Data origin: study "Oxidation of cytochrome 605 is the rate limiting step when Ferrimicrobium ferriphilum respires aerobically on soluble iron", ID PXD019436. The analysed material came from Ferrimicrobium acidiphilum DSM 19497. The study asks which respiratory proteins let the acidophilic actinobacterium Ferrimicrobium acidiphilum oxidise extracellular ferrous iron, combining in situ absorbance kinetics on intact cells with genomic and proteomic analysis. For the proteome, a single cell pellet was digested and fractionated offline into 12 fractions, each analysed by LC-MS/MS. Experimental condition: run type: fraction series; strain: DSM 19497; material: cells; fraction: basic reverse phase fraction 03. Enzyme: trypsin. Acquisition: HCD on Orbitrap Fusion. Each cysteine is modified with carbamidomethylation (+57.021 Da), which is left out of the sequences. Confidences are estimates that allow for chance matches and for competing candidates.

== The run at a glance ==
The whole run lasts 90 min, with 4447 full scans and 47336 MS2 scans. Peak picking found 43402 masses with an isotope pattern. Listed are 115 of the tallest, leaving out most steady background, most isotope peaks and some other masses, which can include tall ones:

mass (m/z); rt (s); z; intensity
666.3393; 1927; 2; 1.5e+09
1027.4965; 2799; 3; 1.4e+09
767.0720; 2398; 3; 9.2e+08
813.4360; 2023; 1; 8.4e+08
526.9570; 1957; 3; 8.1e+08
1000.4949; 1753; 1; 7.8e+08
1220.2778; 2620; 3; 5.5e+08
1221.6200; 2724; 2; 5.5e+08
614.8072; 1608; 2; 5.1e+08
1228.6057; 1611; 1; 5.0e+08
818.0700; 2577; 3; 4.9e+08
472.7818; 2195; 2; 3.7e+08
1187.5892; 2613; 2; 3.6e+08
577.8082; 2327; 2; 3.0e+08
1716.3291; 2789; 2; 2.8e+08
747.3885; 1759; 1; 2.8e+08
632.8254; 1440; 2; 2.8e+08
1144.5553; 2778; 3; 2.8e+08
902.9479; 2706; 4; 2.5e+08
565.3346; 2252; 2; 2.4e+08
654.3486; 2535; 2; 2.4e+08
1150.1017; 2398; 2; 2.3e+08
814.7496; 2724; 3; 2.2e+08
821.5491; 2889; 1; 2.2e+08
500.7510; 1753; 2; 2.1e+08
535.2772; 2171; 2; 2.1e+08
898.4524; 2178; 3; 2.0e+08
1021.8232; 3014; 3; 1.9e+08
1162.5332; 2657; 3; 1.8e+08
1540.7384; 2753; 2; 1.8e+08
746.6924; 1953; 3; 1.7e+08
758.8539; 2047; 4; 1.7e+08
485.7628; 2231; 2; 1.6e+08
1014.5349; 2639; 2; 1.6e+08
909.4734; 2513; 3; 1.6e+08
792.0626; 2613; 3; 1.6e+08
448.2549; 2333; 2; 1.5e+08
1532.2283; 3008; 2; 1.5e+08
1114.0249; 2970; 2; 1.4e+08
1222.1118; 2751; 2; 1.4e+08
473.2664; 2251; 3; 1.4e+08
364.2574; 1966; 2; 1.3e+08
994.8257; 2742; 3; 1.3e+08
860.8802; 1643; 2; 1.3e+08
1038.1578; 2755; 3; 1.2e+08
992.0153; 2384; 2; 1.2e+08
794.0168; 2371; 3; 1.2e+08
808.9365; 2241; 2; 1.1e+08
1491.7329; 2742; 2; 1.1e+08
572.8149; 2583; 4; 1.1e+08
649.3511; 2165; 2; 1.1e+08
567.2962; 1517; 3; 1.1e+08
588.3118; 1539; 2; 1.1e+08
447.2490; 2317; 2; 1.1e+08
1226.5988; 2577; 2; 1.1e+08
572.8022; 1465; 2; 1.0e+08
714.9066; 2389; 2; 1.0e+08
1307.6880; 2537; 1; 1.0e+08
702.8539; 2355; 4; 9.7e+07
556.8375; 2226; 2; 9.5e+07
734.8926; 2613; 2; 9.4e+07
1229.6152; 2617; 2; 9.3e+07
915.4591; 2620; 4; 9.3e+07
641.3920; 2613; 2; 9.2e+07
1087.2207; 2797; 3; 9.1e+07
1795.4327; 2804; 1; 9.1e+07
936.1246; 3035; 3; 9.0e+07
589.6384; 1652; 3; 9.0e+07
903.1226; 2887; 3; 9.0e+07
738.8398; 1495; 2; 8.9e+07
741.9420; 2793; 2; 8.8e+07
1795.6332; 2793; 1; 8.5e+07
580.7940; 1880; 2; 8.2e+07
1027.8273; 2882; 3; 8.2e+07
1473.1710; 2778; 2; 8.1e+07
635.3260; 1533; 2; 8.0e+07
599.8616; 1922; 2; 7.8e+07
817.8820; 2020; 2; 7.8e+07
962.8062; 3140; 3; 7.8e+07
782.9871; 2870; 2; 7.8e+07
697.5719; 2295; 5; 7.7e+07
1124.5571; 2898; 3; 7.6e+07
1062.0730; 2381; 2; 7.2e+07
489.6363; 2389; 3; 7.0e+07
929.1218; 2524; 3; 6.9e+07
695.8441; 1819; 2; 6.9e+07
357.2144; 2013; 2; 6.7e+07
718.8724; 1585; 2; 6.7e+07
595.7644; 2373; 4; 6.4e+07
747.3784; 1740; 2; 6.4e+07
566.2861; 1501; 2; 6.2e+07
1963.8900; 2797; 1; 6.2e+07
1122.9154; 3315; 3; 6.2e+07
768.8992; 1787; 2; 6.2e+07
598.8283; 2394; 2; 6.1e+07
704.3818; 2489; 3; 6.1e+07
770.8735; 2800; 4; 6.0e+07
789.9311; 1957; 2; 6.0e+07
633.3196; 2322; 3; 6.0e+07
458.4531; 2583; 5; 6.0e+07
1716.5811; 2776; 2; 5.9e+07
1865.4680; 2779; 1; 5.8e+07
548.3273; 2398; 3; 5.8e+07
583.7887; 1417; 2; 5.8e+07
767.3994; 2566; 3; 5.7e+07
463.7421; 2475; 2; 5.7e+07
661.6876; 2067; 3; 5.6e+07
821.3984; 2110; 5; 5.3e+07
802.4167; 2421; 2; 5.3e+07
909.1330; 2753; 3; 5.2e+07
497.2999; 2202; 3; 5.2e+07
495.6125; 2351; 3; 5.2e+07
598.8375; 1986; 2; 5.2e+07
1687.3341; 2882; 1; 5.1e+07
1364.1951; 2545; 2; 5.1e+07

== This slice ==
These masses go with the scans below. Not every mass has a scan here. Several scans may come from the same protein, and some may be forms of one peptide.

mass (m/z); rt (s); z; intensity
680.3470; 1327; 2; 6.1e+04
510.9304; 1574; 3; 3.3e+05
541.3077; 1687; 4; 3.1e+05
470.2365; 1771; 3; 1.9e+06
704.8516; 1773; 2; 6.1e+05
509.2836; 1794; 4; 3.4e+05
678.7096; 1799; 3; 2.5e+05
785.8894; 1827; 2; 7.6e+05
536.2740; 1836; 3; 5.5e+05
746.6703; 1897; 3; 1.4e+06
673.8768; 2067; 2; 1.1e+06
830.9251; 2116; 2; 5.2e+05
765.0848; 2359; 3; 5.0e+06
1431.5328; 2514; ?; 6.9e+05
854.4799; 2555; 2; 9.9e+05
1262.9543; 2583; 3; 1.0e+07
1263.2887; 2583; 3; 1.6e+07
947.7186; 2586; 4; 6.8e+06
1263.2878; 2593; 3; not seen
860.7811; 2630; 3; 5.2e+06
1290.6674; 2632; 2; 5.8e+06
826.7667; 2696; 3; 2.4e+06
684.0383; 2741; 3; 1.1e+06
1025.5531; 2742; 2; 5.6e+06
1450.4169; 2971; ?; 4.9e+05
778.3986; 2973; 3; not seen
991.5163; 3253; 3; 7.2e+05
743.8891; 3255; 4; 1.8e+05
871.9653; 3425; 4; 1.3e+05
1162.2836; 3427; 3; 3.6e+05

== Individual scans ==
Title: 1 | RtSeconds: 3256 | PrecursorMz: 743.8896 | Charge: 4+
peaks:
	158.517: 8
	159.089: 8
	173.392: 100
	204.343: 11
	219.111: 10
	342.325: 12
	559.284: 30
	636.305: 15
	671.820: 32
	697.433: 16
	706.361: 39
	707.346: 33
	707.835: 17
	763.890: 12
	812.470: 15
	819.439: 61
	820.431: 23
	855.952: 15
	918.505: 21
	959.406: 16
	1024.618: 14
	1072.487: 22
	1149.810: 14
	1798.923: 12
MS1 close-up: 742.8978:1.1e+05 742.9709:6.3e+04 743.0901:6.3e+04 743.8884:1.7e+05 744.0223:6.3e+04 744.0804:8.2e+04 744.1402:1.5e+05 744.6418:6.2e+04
Likeliest peptide: DGTDRDAVEIAQAALLAGSSLVIFPEGTR
Estimated probability: 0.90
Protein: 1-acyl-sn-glycerol-3-phosphate acyltransferase (plsC2, A0A0D8FSB2)
Ion assignments: 559.284 y5, 636.305 b12++, 671.820 b13++, 706.361 y6, 707.346 b14++, 763.890 b15++, 819.439 y7, 820.431 b16++, 855.952 b17++, 918.505 y8, 959.406 b9, 1072.487 b10

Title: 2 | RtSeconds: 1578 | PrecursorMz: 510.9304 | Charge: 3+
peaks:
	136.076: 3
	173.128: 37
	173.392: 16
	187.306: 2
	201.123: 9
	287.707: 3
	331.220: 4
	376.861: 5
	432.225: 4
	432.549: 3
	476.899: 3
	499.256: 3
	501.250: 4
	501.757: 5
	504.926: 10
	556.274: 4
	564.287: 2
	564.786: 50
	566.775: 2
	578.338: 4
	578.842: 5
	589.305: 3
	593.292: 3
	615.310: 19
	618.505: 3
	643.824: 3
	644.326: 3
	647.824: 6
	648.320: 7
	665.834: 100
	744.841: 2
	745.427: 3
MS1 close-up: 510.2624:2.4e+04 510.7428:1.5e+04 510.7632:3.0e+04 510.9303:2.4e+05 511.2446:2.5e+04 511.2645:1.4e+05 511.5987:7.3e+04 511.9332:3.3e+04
Likeliest peptide: SLTTPAEIEEERR
Estimated probability: 0.90
Protein: ATP-dependent DNA helicase UvrD1 (pcrA, A0A0D8FX22)
Ion assignments: 173.128 a2, 201.123 b2, 331.220 y2, 504.926 parent-H2O+++, 556.274 y9-NH3++, 564.786 y9++, 589.305 y4, 615.310 y10++, 665.834 y11++

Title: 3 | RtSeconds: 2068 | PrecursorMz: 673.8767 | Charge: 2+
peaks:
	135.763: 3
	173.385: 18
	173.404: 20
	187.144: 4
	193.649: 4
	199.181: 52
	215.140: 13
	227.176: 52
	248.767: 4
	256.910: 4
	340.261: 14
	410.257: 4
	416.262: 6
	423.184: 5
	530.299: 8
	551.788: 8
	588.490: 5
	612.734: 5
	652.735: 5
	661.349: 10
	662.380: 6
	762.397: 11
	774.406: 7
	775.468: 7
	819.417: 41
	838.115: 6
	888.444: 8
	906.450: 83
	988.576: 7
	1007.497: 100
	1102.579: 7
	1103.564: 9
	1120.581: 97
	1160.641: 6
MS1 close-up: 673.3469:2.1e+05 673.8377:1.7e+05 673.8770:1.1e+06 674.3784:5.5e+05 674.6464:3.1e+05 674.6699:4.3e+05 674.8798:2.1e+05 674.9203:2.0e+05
Likeliest peptide: LILTSGTMNAIGR
Estimated probability: 0.99
Protein: Guanosine-5'-triphosphate,3'-diphosphate pyrophosphatase (gppA, A0A0D8FYW8)
Ion assignments: 187.144 int(LT-CO), 199.181 a2, 215.140 int(LT), 227.176 b2, 340.261 b3, 416.262 y4, 551.788 y11-H2O++, 661.349 y6, 762.397 y7, 819.417 y8, 888.444 y9-H2O, 906.450 y9, 1007.497 y10, 1102.579 y11-H2O, 1103.564 y11-NH3, 1120.581 y11

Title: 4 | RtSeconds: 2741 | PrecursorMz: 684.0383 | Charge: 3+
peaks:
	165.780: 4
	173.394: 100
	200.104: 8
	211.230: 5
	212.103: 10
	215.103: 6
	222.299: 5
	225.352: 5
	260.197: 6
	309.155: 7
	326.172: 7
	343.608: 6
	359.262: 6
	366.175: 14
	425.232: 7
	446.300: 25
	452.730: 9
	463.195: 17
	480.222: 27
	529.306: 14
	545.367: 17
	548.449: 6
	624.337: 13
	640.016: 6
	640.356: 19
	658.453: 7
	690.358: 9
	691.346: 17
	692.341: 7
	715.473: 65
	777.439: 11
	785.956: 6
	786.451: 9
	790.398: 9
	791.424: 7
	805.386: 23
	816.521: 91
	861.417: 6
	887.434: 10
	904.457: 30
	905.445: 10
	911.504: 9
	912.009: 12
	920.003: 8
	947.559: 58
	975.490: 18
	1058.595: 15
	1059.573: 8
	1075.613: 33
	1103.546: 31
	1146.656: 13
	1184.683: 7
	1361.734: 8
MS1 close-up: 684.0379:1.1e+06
Likeliest peptide: GGPPGNPIDVAQMTGLVSVLK
Estimated probability: 0.99
Protein: Periplasmic binding protein domain-containing protein (FEAC_28220, A0A0D8FQN3)
Ion assignments: 200.104 int(AQ), 212.103 b3, 215.103 int(DV), 260.197 y2, 309.155 b4, 326.172 int(PID), 359.262 y3, 366.175 b5, 446.300 y4, 463.195 b6-NH3, 480.222 b6, 529.306 y10-H2O++, 545.367 y5, 624.337 int(PIDVAQ), 658.453 y6, 690.358 b8, 715.473 y7, 777.439 y15-NH3++, 785.956 y15++, 805.386 b9, 816.521 y8, 887.434 b10-NH3, 904.457 b10, 911.504 y18-NH3++, 912.009 y18-NH3++ isotope, 920.003 y18++, 947.559 y9, 975.490 b11, 1058.595 y10-NH3, 1075.613 y10, 1103.546 b12, 1146.656 y11

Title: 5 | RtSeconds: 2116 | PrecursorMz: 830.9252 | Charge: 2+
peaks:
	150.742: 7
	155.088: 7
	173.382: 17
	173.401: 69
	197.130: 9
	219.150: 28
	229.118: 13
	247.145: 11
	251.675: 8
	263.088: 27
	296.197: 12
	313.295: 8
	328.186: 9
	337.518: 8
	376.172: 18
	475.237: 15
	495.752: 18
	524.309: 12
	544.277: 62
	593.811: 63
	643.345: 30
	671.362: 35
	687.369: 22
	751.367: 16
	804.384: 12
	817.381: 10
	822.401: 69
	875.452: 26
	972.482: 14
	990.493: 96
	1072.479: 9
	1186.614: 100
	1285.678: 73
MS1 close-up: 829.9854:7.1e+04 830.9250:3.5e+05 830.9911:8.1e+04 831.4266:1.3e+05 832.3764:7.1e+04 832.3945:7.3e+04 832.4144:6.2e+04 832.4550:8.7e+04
Likeliest peptide: ELIHEEAPAPVVLDE
Estimated probability: 0.99
Protein: ATP-dependent DNA helicase UvrD1 (pcrA, A0A0D8FX22)
Ion assignments: 197.130 int(PV), 229.118 int(LD), 263.088 y2, 296.197 int(PVV), 328.186 int(VLD), 376.172 y3, 475.237 y4, 495.752 b9++, 524.309 int(PVVLD), 544.277 b10++, 593.811 b11++, 643.345 b12++, 671.362 y6, 751.367 b6, 804.384 b7-H2O, 822.401 b7, 972.482 b9-H2O, 990.493 b9, 1186.614 b11, 1285.678 b12

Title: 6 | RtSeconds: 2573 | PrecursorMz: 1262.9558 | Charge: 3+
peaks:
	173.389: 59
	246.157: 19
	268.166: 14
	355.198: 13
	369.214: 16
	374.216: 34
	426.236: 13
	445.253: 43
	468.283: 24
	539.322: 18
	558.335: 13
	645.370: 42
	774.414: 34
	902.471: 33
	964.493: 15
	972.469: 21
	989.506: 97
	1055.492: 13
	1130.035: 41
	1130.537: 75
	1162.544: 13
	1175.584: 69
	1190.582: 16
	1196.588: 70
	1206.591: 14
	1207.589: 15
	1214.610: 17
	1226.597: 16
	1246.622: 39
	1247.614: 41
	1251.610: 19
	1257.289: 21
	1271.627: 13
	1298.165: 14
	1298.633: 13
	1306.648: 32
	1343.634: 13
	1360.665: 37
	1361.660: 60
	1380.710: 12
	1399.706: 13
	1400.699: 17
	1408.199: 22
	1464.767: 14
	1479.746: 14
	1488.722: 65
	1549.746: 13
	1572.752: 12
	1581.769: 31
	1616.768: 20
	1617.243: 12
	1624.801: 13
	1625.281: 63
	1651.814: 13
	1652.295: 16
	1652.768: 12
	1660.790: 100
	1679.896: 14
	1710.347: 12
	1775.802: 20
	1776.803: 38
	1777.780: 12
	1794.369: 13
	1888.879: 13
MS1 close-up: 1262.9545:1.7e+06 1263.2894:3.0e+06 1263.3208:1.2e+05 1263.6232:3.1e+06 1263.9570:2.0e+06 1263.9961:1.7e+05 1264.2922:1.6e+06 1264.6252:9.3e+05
Likeliest peptide: ISPAVASWCGPKPITLGYLDGN(deam)GANAWSQESLAQAR
Estimated probability: 0.98
Protein: Periplasmic binding protein domain-containing protein (FEAC_28220, A0A0D8FQN3)
Ion assignments: 246.157 y2, 268.166 int(PAV), 355.198 int(SPAV), 369.214 b4, 374.216 y3, 426.236 int(PAVAS), 445.253 y4, 468.283 b5, 539.322 b6, 558.335 y5, 645.370 y6, 774.414 y7, 902.471 y8, 972.469 b9, 989.506 y9, 1175.584 y10, 1246.622 y11, 1257.289 parent-NH3+++, 1306.648 b26++, 1343.634 y12-NH3, 1360.665 y12, 1361.660 y12 isotope, 1408.199 y27++, 1464.767 b14, 1488.722 y14, 1572.752 y29-NH3++, 1775.802 y17, 1776.803 y17 isotope, 1888.879 y18

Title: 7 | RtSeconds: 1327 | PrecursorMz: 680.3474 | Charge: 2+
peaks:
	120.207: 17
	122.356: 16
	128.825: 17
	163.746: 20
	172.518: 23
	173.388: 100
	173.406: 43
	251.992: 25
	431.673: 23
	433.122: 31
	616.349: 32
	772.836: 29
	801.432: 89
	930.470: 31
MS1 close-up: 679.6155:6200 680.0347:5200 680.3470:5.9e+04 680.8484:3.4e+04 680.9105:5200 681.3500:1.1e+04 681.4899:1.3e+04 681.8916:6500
Likeliest peptide: LAGSTEGQGAEIAR
Estimated probability: 0.60
Next best: other (0.40)
Protein: Magnesium-chelatase 38 kDa subunit (bchI2, A0A0D8FRT8), if the peptide is right
Ion assignments: 616.349 y6, 801.432 y8, 930.470 y9

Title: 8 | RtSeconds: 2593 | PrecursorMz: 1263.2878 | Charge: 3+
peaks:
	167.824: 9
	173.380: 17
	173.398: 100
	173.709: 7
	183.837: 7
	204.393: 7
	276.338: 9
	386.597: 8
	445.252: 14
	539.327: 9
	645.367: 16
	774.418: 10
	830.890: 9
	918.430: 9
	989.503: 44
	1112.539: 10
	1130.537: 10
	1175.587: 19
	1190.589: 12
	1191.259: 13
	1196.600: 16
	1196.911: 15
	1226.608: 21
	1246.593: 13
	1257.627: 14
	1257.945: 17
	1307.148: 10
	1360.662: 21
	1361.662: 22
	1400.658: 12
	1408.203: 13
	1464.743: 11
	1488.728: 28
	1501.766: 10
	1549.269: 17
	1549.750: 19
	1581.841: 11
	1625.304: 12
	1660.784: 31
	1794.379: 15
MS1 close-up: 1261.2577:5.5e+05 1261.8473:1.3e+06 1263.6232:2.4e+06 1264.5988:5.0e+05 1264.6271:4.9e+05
Likeliest peptide: ISPAVASWCGPKPITLGYLDGN(deam)GANAWSQESLAQAR selected as M+1
Estimated probability: 0.85
Next best: other (0.15)
Protein: Periplasmic binding protein domain-containing protein (FEAC_28220, A0A0D8FQN3)
Ion assignments: 445.252 y4, 539.327 b6, 645.367 y6, 774.418 y7, 830.890 y16++, 989.503 y9, 1175.587 y10, 1246.593 y11, 1360.662 y12, 1361.662 y12 isotope, 1408.203 y27++, 1464.743 b14, 1488.728 y14, 1660.784 y16

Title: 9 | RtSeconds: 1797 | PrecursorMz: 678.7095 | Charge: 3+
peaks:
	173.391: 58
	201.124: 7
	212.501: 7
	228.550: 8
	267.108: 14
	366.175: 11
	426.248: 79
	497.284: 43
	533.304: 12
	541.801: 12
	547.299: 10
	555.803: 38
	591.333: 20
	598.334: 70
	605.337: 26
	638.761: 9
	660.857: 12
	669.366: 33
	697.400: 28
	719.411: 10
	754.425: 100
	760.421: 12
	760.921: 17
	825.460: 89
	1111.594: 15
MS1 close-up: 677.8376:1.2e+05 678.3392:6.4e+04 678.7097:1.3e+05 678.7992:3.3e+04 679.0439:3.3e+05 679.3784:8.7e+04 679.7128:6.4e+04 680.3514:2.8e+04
Likeliest peptide: EHVSKPVVAYVAGVTAPPGR
Estimated probability: 0.90
Protein: Succinate--CoA ligase [ADP-forming] subunit alpha (sucD, A0A0D8FSZ0)
Ion assignments: 201.124 int(VT), 267.108 b2, 366.175 b3, 426.248 y4, 497.284 y5, 555.803 b10++, 598.334 y6, 605.337 b11++, 660.857 b13-NH3++, 669.366 b13++, 697.400 y7, 754.425 y8, 760.421 b15-H2O++, 760.921 b15-H2O++ isotope, 825.460 y9

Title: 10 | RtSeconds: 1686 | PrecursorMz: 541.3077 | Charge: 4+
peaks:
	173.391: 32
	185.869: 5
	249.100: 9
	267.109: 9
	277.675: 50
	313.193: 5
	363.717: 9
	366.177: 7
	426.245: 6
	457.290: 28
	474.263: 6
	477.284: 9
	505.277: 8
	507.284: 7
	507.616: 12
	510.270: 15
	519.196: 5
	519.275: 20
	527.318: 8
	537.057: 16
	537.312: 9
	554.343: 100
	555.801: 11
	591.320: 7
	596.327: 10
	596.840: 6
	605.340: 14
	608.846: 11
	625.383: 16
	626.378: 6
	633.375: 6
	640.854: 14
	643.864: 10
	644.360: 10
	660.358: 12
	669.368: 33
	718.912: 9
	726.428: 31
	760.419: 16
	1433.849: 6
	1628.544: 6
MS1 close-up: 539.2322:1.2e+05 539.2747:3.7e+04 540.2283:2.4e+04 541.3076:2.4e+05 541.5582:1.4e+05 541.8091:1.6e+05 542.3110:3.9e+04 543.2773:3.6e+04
Compared with scan 9, the neutral mass is about 128.10 Da heavier. Shared peaks include that scan's b2, b3, b10++, b11++ and b13++. Moved by the same mass: scan 9's y4 to 554.343 (y5 here), y5 to 625.383 (y6 here), y6 to 726.428 (y7 here).
Likeliest peptide: EHVSKPVVAYVAGVTAPPGRK
Estimated probability: 0.99
Protein: Succinate--CoA ligase [ADP-forming] subunit alpha (sucD, A0A0D8FSZ0)
Ion assignments: 249.100 b2-H2O, 267.109 b2, 277.675 y5++, 313.193 y6++, 363.717 y7++, 366.177 b3, 457.290 y4, 474.263 b9++, 477.284 y10++, 537.057 parent-NH3++++, 537.312 y5-NH3, 554.343 y5, 555.801 b10++, 596.327 b11-H2O++, 605.340 b11++, 625.383 y6, 640.854 b12++, 643.864 y13++, 644.360 y13++ isotope, 660.358 b6-H2O, 669.368 b13++, 718.912 b14++, 726.428 y7, 760.419 b15-H2O++

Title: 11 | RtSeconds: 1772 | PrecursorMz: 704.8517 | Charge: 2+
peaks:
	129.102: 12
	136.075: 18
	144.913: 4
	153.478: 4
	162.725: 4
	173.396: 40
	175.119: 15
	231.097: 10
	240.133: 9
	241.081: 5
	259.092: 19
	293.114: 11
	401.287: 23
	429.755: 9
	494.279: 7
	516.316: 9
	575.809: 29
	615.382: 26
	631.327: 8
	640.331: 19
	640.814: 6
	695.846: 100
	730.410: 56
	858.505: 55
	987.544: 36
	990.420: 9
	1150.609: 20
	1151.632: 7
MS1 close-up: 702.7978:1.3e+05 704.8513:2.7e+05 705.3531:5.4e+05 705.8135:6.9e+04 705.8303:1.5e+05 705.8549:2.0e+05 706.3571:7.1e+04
Likeliest peptide: EEYEKDVDLLR
Estimated probability: 0.99
Protein: Methylmalonyl-CoA carboxyltransferase 12S subunit (FEAC_22110, A0A0D8FUT2)
Ion assignments: 136.075 Y immonium, 175.119 y1, 231.097 a2, 241.081 b2-H2O, 259.092 b2, 293.114 int(EY), 401.287 y3, 429.755 y7++, 494.279 y8++, 516.316 y4, 575.809 y9++, 615.382 y5, 631.327 y10-H2O++, 640.331 y10++, 695.846 parent-H2O++, 730.410 y6, 858.505 y7, 987.544 y8, 1150.609 y9

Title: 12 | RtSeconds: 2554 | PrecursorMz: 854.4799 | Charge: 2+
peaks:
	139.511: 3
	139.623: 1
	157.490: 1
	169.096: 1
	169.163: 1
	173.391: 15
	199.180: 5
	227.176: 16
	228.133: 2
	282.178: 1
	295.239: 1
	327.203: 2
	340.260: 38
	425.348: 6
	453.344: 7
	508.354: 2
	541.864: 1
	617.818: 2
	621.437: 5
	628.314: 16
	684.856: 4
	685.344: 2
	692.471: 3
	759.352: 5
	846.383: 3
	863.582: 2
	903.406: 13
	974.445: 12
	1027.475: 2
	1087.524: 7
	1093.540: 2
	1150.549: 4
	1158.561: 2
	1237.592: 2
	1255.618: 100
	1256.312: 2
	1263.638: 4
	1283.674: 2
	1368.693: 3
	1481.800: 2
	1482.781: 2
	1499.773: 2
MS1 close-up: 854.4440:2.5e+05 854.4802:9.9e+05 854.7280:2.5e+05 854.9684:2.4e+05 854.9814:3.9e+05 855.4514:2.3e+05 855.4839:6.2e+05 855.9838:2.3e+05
Likeliest peptide: LLLIPALAGSPEADEAK
Estimated probability: 0.99
Protein: Short chain dehydrogenase (FEAC_14700, A0A0D8FX30)
Ion assignments: 169.096 int(PA), 199.180 a2, 227.176 b2, 340.260 b3, 425.348 a4, 453.344 b4, 621.437 b6, 628.314 y13++, 684.856 y14++, 759.352 y7, 846.383 y8, 903.406 y9, 974.445 y10, 1087.524 y11, 1158.561 y12, 1237.592 y13-H2O, 1255.618 y13, 1368.693 y14, 1481.800 y15

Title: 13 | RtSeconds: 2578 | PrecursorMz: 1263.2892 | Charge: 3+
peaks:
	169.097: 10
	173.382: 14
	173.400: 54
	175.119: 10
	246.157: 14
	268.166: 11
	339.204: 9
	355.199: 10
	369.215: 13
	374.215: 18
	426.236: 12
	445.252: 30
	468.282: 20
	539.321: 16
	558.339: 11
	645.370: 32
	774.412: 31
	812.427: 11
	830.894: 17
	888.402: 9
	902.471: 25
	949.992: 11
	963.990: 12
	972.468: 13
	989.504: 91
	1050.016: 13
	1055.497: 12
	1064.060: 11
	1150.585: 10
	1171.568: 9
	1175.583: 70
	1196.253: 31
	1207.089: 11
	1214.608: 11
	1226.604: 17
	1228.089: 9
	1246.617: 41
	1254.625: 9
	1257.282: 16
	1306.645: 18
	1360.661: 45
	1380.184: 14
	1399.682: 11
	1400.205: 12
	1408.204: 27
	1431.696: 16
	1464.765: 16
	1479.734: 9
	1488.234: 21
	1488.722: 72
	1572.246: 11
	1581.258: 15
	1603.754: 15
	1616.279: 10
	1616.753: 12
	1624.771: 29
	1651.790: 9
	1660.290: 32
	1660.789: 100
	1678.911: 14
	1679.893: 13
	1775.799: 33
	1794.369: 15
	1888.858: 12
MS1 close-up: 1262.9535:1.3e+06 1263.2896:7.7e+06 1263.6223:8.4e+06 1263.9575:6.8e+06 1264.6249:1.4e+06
Likeliest peptide: ISPAVASWCGPKPITLGYLDGNGAN(deam)AWSQESLAQAR selected as M+1
Estimated probability: 0.90
Protein: Periplasmic binding protein domain-containing protein (FEAC_28220, A0A0D8FQN3)
Ion assignments: 169.097 int(PA), 175.119 y1, 246.157 y2, 268.166 int(PAV), 339.204 int(PAVA), 355.199 int(SPAV), 369.215 b4, 374.215 y3, 426.236 int(PAVAS), 445.252 y4, 468.282 b5, 539.321 b6, 558.339 y5, 645.370 y6, 774.412 y7, 812.427 b8, 830.894 y16++, 888.402 y17++, 902.471 y8, 949.992 b18++, 972.468 b9, 989.504 y9, 1064.060 b20++, 1175.583 y10, 1196.253 y34+++, 1246.617 y11, 1254.625 b12, 1257.282 parent-NH3+++, 1306.645 b26++, 1399.682 b27++, 1408.204 y27++, 1464.765 b14, 1488.234 y28++, 1572.246 y29-H2O++, 1581.258 y29++, 1603.754 y15, 1616.279 y30-NH3++, 1624.771 y30++, 1651.790 y31-NH3++, 1660.290 y31++, 1660.789 y16, 1678.911 b16, 1775.799 y17, 1888.858 y18

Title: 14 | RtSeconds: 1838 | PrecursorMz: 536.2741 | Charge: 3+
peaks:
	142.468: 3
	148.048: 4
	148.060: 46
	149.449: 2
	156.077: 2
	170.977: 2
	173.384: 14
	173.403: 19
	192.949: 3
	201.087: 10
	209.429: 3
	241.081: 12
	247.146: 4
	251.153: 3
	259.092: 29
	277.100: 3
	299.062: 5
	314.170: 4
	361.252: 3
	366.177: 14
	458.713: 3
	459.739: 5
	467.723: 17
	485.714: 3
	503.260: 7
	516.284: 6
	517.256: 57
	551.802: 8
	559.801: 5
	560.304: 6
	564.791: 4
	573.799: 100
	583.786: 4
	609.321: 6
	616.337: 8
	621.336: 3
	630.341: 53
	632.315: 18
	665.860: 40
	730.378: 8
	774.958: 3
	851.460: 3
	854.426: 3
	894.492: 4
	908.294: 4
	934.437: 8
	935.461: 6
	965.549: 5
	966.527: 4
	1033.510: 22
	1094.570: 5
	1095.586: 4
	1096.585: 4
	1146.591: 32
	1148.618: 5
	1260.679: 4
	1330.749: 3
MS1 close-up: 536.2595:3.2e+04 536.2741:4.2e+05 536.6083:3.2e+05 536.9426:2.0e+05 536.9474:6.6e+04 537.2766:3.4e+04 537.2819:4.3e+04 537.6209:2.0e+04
Likeliest peptide: LDHPDREAVLLAEE
Estimated probability: 0.99
Protein: Serine/threonine phosphatase stp (stp2, A0A0D8FTE3)
Ion assignments: 148.060 y1, 201.087 int(EA), 259.092 y2-H2O, 277.100 y2, 314.170 int(LAE), 366.177 b3, 458.713 b8-H2O++, 467.723 b8++, 517.256 b9++, 564.791 b10-H2O++, 573.799 b10++, 621.336 b11-H2O++, 630.341 b11++, 665.860 b12++, 730.378 b13++, 934.437 b8, 1033.510 b9, 1146.591 b10

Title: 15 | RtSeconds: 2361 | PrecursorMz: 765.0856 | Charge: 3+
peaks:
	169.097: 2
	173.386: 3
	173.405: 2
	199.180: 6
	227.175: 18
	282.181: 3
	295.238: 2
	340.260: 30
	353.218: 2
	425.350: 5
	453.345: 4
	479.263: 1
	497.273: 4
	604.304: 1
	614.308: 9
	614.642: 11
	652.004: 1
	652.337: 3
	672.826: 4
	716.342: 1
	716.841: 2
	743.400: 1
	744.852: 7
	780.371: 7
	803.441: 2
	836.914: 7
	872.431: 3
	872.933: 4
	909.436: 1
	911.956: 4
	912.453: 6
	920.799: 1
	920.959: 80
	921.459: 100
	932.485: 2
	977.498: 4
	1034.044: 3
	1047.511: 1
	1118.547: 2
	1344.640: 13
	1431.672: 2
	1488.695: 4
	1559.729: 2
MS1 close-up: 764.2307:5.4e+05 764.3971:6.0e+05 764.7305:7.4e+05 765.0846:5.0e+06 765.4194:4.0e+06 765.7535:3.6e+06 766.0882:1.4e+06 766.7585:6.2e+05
Compared with scan 12, the neutral mass is about 585.29 Da heavier. The peaks in common include that scan's b2, b3 and b4. Shifted by that mass, divided by the ion's charge: scan 12's y7 to 1344.640 (y13 here), y8 to 1431.672 (y14 here), y9 to 1488.695 (y15 here), y10 to 1559.729 (y16 here), y13++ to 920.959 (y19++ here).
Likeliest peptide: LLLIPALAGSPEADEAKTEAAGR
Estimated probability: 0.99
Protein: Short chain dehydrogenase (FEAC_14700, A0A0D8FX30)
Ion assignments: 169.097 int(PA), 199.180 a2, 227.175 b2, 282.181 int(IPA), 340.260 b3, 353.218 int(PALA), 425.350 a4, 453.345 b4, 497.273 int(PALAGS), 604.304 y6, 652.004 y20+++, 672.826 y13++, 716.342 y14++, 744.852 y15++, 780.371 y16++, 803.441 y8, 836.914 y17++, 872.431 y18++, 872.933 y18++ isotope, 911.956 y19-H2O++, 912.453 y19-NH3++, 920.959 y19++, 921.459 y19++ isotope, 932.485 y9, 977.498 y20++, 1034.044 y21++, 1047.511 y10, 1118.547 y11, 1344.640 y13, 1431.672 y14, 1488.695 y15, 1559.729 y16

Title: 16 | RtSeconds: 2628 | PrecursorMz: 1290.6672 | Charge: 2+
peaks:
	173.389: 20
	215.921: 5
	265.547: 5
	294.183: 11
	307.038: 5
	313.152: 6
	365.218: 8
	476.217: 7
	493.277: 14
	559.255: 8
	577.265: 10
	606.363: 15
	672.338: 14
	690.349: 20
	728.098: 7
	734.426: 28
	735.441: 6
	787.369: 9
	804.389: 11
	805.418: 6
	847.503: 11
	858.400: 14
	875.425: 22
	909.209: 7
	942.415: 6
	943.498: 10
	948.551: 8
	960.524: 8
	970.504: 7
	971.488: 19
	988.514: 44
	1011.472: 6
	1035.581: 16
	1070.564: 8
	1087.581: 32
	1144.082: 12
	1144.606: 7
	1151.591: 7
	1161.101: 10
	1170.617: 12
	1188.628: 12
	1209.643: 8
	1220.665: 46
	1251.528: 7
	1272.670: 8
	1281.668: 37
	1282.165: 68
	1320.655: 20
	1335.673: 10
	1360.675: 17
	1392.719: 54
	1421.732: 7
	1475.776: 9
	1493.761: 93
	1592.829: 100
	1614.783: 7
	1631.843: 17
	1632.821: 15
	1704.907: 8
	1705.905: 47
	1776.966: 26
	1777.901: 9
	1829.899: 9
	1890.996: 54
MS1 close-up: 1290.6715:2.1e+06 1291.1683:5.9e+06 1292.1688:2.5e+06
Likeliest peptide: YPNTTINAIVTGDGQSTLGALQAFK
Estimated probability: 0.99
Protein: Periplasmic binding protein domain-containing protein (FEAC_28220, A0A0D8FQN3)
Ion assignments: 294.183 y2, 313.152 int(PNT), 365.218 y3, 476.217 b4, 493.277 y4, 559.255 b5-H2O, 577.265 b5, 606.363 y5, 672.338 b6-H2O, 690.349 b6, 734.426 y7, 787.369 b7-NH3, 804.389 b7, 847.503 y8, 858.400 b8-NH3, 875.425 b8, 948.551 y9, 970.504 b9-H2O, 971.488 b9-NH3, 988.514 b9, 1035.581 y10, 1070.564 b10-NH3, 1087.581 b10, 1151.591 y23-H2O++, 1170.617 b11-H2O, 1188.628 b11, 1220.665 y12, 1281.668 parent-H2O++, 1282.165 parent-NH3++, 1335.673 y13, 1360.675 b13, 1392.719 y14, 1493.761 y15, 1592.829 y16, 1614.783 b16-H2O, 1705.905 y17, 1776.966 y18, 1829.899 b18-NH3, 1890.996 y19

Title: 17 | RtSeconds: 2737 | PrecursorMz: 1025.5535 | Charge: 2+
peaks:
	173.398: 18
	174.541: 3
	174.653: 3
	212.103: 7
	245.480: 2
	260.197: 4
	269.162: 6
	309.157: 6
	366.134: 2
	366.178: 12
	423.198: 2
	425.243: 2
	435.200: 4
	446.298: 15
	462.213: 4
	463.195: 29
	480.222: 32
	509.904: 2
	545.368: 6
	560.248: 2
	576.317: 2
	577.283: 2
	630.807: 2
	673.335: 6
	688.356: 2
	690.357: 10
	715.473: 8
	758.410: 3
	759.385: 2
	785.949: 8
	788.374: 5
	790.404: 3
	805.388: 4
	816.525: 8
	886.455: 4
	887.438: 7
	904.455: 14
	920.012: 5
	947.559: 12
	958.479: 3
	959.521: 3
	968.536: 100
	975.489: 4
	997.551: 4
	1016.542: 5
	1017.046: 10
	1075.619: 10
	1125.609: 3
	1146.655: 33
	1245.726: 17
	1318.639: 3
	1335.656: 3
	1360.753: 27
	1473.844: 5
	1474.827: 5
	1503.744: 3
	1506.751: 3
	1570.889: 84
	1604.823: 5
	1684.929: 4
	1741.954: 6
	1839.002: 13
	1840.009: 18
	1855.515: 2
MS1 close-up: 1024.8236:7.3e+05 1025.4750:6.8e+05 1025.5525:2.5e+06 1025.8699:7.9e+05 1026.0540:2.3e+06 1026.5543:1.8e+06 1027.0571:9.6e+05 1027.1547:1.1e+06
Same neutral mass as scan 4, at another charge and at about the same time. Recurring here: that scan's y5, y7, y8, y9, y10, y11, y15++ and y18++.
Likeliest peptide: GGPPGNPIDVAQMTGLVSVLK
Estimated probability: 0.99
Protein: Periplasmic binding protein domain-containing protein (FEAC_28220, A0A0D8FQN3)
Ion assignments: 212.103 b3, 260.197 y2, 309.157 b4, 366.178 b5, 425.243 int(PIDV), 446.298 y4, 462.213 b6-H2O, 463.195 b6-NH3, 480.222 b6, 545.368 y5, 560.248 b7-NH3, 576.317 int(PPGNPI), 577.283 b7, 673.335 b8-NH3, 690.357 b8, 715.473 y7, 785.949 y15++, 805.388 b9, 816.525 y8, 886.455 b10-H2O, 887.438 b10-NH3, 904.455 b10, 920.012 y18++, 947.559 y9, 959.521 y19-H2O++, 968.536 y19++, 975.489 b11, 1016.542 parent-H2O++, 1017.046 parent-NH3++, 1075.619 y10, 1146.655 y11, 1245.726 y12, 1335.656 b14, 1360.753 y13, 1473.844 y14, 1570.889 y15, 1604.823 b17, 1684.929 y16, 1741.954 y17, 1839.002 y18, 1840.009 y18 isotope

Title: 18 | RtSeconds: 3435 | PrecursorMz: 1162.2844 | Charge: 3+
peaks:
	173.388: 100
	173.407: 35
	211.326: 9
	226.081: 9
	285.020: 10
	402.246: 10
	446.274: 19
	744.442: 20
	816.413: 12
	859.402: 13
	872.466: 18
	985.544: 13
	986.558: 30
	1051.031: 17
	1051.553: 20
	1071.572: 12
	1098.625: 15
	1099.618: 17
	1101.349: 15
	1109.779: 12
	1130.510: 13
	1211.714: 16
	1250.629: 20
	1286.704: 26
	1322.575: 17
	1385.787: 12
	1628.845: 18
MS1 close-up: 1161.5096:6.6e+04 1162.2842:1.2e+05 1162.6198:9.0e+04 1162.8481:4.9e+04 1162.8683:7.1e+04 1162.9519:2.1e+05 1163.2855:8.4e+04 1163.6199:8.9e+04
Likeliest peptide: VPLQYGDVLLLCSDGLINEVSNVEIAQVLASR
Estimated probability: 0.90
Protein: Serine/threonine phosphatase stp (stp2, A0A0D8FTE3)
Ion assignments: 446.274 y4, 744.442 y7, 872.466 b8, 985.544 b9, 986.558 y9, 1098.625 b10, 1211.714 b11, 1286.704 y12, 1385.787 y13

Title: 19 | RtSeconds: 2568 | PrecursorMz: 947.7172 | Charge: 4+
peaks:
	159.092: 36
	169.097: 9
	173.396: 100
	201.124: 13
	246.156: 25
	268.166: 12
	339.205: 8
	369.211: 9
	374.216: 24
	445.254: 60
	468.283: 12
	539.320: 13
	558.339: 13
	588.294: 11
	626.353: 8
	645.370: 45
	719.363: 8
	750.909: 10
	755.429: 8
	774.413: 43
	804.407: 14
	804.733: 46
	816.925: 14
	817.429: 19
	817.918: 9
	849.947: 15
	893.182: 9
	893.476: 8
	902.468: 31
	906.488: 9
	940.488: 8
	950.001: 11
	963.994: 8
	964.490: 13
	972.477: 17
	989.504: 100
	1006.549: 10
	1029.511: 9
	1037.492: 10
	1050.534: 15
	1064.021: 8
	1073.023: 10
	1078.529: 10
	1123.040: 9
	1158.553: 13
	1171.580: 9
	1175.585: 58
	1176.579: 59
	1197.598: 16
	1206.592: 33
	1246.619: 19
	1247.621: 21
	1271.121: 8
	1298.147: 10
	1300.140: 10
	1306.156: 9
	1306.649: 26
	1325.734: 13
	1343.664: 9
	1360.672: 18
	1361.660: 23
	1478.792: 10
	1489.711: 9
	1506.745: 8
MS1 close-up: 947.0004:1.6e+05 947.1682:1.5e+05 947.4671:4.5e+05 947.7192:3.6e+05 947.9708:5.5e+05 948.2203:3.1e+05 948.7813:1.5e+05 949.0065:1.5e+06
Likeliest peptide: ISPAVASWCGPKPITLGYLDGN(deam)GANAWSQESLAQAR selected as M+1
Estimated probability: 0.40
Next best: ISPAVASWCGPKPITLGYLDGN(deam)GAN(deam)AWSQESLAQAR (0.30); ISPAVASWCGPKPITLGYLDGNGAN(deam)AWSQESLAQAR selected as M+1 (0.15); other (0.15)
Deamidation and a 13C precursor both add about 1 Da.
Protein: Periplasmic binding protein domain-containing protein (FEAC_28220, A0A0D8FQN3)
Ion assignments for the first candidate: 159.092 W immonium, 169.097 int(PA), 201.124 b2, 246.156 y2, 268.166 int(PAV), 339.205 int(PAVA), 369.211 b4, 374.216 y3, 445.254 y4, 468.283 b5, 539.320 b6, 558.339 y5, 588.294 y10++, 626.353 b7, 645.370 y6, 774.413 y7, 902.468 y8, 950.001 b18++, 989.504 y9, 1006.549 b19++, 1158.553 y10-NH3, 1175.585 y10, 1176.579 y10 isotope, 1246.619 y11, 1247.621 y11 isotope, 1271.121 b25++, 1298.147 b26-NH3++, 1306.649 b26++, 1360.672 y12

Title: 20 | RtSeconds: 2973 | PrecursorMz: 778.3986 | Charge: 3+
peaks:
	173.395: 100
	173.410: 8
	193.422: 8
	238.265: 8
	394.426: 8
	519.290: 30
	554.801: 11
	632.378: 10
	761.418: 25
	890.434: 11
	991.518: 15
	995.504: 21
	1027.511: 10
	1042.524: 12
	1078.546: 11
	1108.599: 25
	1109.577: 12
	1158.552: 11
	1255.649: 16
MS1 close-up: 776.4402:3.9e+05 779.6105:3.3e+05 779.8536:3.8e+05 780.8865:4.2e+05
Likeliest peptide: NVSMLHALELFSTEELGLSSR
Estimated probability: 0.90
Protein: ATP-dependent DNA helicase UvrD1 (pcrA, A0A0D8FX22)
Ion assignments: 519.290 y5, 554.801 b10++, 632.378 y6, 761.418 y7, 991.518 y9, 995.504 b9, 1027.511 b19-H2O++, 1078.546 y10, 1108.599 b10, 1255.649 b11

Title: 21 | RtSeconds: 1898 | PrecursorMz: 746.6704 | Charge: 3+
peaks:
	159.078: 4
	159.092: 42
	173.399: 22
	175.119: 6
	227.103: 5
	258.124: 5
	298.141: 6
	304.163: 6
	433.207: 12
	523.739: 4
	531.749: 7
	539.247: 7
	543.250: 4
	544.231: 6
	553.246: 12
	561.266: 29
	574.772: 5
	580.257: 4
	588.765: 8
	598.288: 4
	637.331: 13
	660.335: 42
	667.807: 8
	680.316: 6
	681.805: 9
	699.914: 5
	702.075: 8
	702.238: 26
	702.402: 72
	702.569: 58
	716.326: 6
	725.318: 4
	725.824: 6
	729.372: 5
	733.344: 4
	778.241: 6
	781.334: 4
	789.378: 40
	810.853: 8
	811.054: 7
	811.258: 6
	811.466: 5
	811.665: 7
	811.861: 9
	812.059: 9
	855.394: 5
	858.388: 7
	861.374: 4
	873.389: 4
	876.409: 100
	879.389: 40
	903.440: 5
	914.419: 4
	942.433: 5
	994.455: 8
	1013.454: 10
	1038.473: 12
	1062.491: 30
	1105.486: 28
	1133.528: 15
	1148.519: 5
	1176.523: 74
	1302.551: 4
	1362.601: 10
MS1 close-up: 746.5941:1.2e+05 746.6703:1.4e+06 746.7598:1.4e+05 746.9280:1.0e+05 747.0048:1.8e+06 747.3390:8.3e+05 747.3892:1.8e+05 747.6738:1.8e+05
Likeliest peptide: YSELRDDPEAWSEVQEER
Estimated probability: 0.99
Protein: Toxin-antitoxin system protein (FEAC_08840, A0A0D8FVZ8)
Ion assignments: 159.092 W immonium, 175.119 y1, 227.103 int(PE), 258.124 int(AW), 298.141 int(PEA), 304.163 y2, 433.207 y3, 531.749 y8++, 543.250 y4-H2O, 553.246 b9++, 561.266 y4, 580.257 b10-NH3++, 588.765 b10++, 660.335 y5, 680.316 y11++, 681.805 b11++, 725.318 b12++, 725.824 b12++ isotope, 781.334 b13-NH3++, 789.378 y6, 861.374 b7-H2O, 873.389 y14++, 876.409 y7, 879.389 b7, 994.455 y16++, 1062.491 y8, 1105.486 b9, 1133.528 y9, 1176.523 b10, 1362.601 b11

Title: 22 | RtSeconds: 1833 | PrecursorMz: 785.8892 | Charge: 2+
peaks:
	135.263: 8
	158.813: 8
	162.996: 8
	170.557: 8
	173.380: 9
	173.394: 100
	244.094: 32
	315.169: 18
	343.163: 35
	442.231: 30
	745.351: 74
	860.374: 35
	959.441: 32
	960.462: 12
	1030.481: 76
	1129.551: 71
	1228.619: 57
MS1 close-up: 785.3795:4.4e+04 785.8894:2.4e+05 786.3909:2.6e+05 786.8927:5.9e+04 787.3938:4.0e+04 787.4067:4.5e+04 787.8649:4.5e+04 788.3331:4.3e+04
Likeliest peptide: DAGVVVAVN(deam)PTEAGDR
Estimated probability: 0.90
Protein: Succinate--CoA ligase [ADP-forming] subunit alpha (sucD, A0A0D8FSZ0)
Ion assignments: 244.094 b3, 315.169 a4, 343.163 b4, 442.231 b5, 745.351 y7, 860.374 y8, 959.441 y9, 1030.481 y10, 1129.551 y11, 1228.619 y12

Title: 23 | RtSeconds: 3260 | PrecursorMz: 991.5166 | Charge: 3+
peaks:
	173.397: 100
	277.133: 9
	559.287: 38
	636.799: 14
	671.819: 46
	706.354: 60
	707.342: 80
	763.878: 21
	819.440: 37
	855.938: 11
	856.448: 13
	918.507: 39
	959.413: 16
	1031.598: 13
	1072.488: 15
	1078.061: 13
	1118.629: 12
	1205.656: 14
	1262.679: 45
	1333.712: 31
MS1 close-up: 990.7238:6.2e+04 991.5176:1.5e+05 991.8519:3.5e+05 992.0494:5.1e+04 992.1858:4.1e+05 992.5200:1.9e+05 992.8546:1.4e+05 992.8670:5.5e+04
Same neutral mass as scan 1, in a different charge state and at about the same time. Recurring here: scan 1's b13++, b14++, b15++, b17++, y5, y6, y7 and y8.
Likeliest peptide: DGTDRDAVEIAQAALLAGSSLVIFPEGTR
Estimated probability: 0.99
Protein: 1-acyl-sn-glycerol-3-phosphate acyltransferase (plsC2, A0A0D8FSB2)
Ion assignments: 559.287 y5, 671.819 b13++, 706.354 y6, 707.342 b14++, 763.878 b15++, 819.440 y7, 855.938 b17++, 918.507 y8, 959.413 b9, 1031.598 y9, 1072.488 b10, 1118.629 y10, 1205.656 y11, 1262.679 y12, 1333.712 y13

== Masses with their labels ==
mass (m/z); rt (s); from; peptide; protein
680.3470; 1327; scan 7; LAGSTEGQGAEIAR (uncertain); bchI2, if the peptide is right
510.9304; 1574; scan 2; SLTTPAEIEEERR; pcrA
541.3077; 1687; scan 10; EHVSKPVVAYVAGVTAPPGRK; sucD
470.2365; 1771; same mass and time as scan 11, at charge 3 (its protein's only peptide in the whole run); EEYEKDVDLLR; Methylmalonyl-CoA carboxyltransferase 12S subunit (A0A0D8FUT2) (rests on one peptide)
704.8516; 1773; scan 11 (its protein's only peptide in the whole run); EEYEKDVDLLR; Methylmalonyl-CoA carboxyltransferase 12S subunit (A0A0D8FUT2) (rests on one peptide)
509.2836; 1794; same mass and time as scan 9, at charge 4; EHVSKPVVAYVAGVTAPPGR; sucD
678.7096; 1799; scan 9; EHVSKPVVAYVAGVTAPPGR; sucD
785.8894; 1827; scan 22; DAGVVVAVN(deam)PTEAGDR; sucD
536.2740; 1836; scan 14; LDHPDREAVLLAEE; stp2
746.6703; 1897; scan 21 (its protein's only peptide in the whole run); YSELRDDPEAWSEVQEER; Toxin-antitoxin system protein (A0A0D8FVZ8) (rests on one peptide)
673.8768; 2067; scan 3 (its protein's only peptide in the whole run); LILTSGTMNAIGR; gppA (rests on one peptide)
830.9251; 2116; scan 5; ELIHEEAPAPVVLDE; pcrA
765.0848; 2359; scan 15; LLLIPALAGSPEADEAKTEAAGR; Short chain dehydrogenase (A0A0D8FX30)
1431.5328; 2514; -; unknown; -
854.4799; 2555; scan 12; LLLIPALAGSPEADEAK; Short chain dehydrogenase (A0A0D8FX30)
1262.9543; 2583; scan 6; ISPAVASWCGPKPITLGYLDGN(deam)GANAWSQESLAQAR; Periplasmic binding protein domain-containing protein (A0A0D8FQN3)
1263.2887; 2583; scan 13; ISPAVASWCGPKPITLGYLDGNGAN(deam)AWSQESLAQAR selected as M+1; Periplasmic binding protein domain-containing protein (A0A0D8FQN3)
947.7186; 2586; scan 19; ISPAVASWCGPKPITLGYLDGN(deam)GANAWSQESLAQAR selected as M+1 (uncertain); Periplasmic binding protein domain-containing protein (A0A0D8FQN3)
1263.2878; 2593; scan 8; ISPAVASWCGPKPITLGYLDGN(deam)GANAWSQESLAQAR selected as M+1; Periplasmic binding protein domain-containing protein (A0A0D8FQN3)
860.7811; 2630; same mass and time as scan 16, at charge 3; YPNTTINAIVTGDGQSTLGALQAFK; Periplasmic binding protein domain-containing protein (A0A0D8FQN3)
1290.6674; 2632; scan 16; YPNTTINAIVTGDGQSTLGALQAFK; Periplasmic binding protein domain-containing protein (A0A0D8FQN3)
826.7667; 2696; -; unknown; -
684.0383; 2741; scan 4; GGPPGNPIDVAQMTGLVSVLK; Periplasmic binding protein domain-containing protein (A0A0D8FQN3)
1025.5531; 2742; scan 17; GGPPGNPIDVAQMTGLVSVLK; Periplasmic binding protein domain-containing protein (A0A0D8FQN3)
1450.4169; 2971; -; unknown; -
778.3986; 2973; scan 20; NVSMLHALELFSTEELGLSSR; pcrA
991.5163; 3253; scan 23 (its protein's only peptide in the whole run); DGTDRDAVEIAQAALLAGSSLVIFPEGTR; plsC2 (rests on one peptide)
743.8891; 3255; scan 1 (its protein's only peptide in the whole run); DGTDRDAVEIAQAALLAGSSLVIFPEGTR; plsC2 (rests on one peptide)
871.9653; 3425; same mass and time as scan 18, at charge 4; VPLQYGDVLLLCSDGLINEVSNVEIAQVLASR; stp2
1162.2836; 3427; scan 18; VPLQYGDVLLLCSDGLINEVSNVEIAQVLASR; stp2

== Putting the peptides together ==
- Scans 2, 5 and 20: 3 peptides of ATP-dependent DNA helicase UvrD1 (pcrA, A0A0D8FX22). These scans cover residues 437-457, 474-488 and 580-592 of its 713 residues.
- Scans 4, 6, 8, 13, 16, 17 and 19: 3 peptides of Periplasmic binding protein domain-containing protein (FEAC_28220, A0A0D8FQN3). These scans cover residues 57-92, 204-224 and 261-285 of its 398 residues.
- Scans 9, 10 and 22: 3 peptides of Succinate--CoA ligase [ADP-forming] subunit alpha (sucD, A0A0D8FSZ0). These scans cover residues 227-247 and 271-286 of its 294 residues.
- Scans 12 and 15: 2 peptides of Short chain dehydrogenase (FEAC_14700, A0A0D8FX30). These scans cover residues 227-249 of its 287 residues.
- Scans 14 and 18: 2 peptides of Serine/threonine phosphatase stp (stp2, A0A0D8FTE3). These scans cover residues 170-201 and 230-243 of its 392 residues.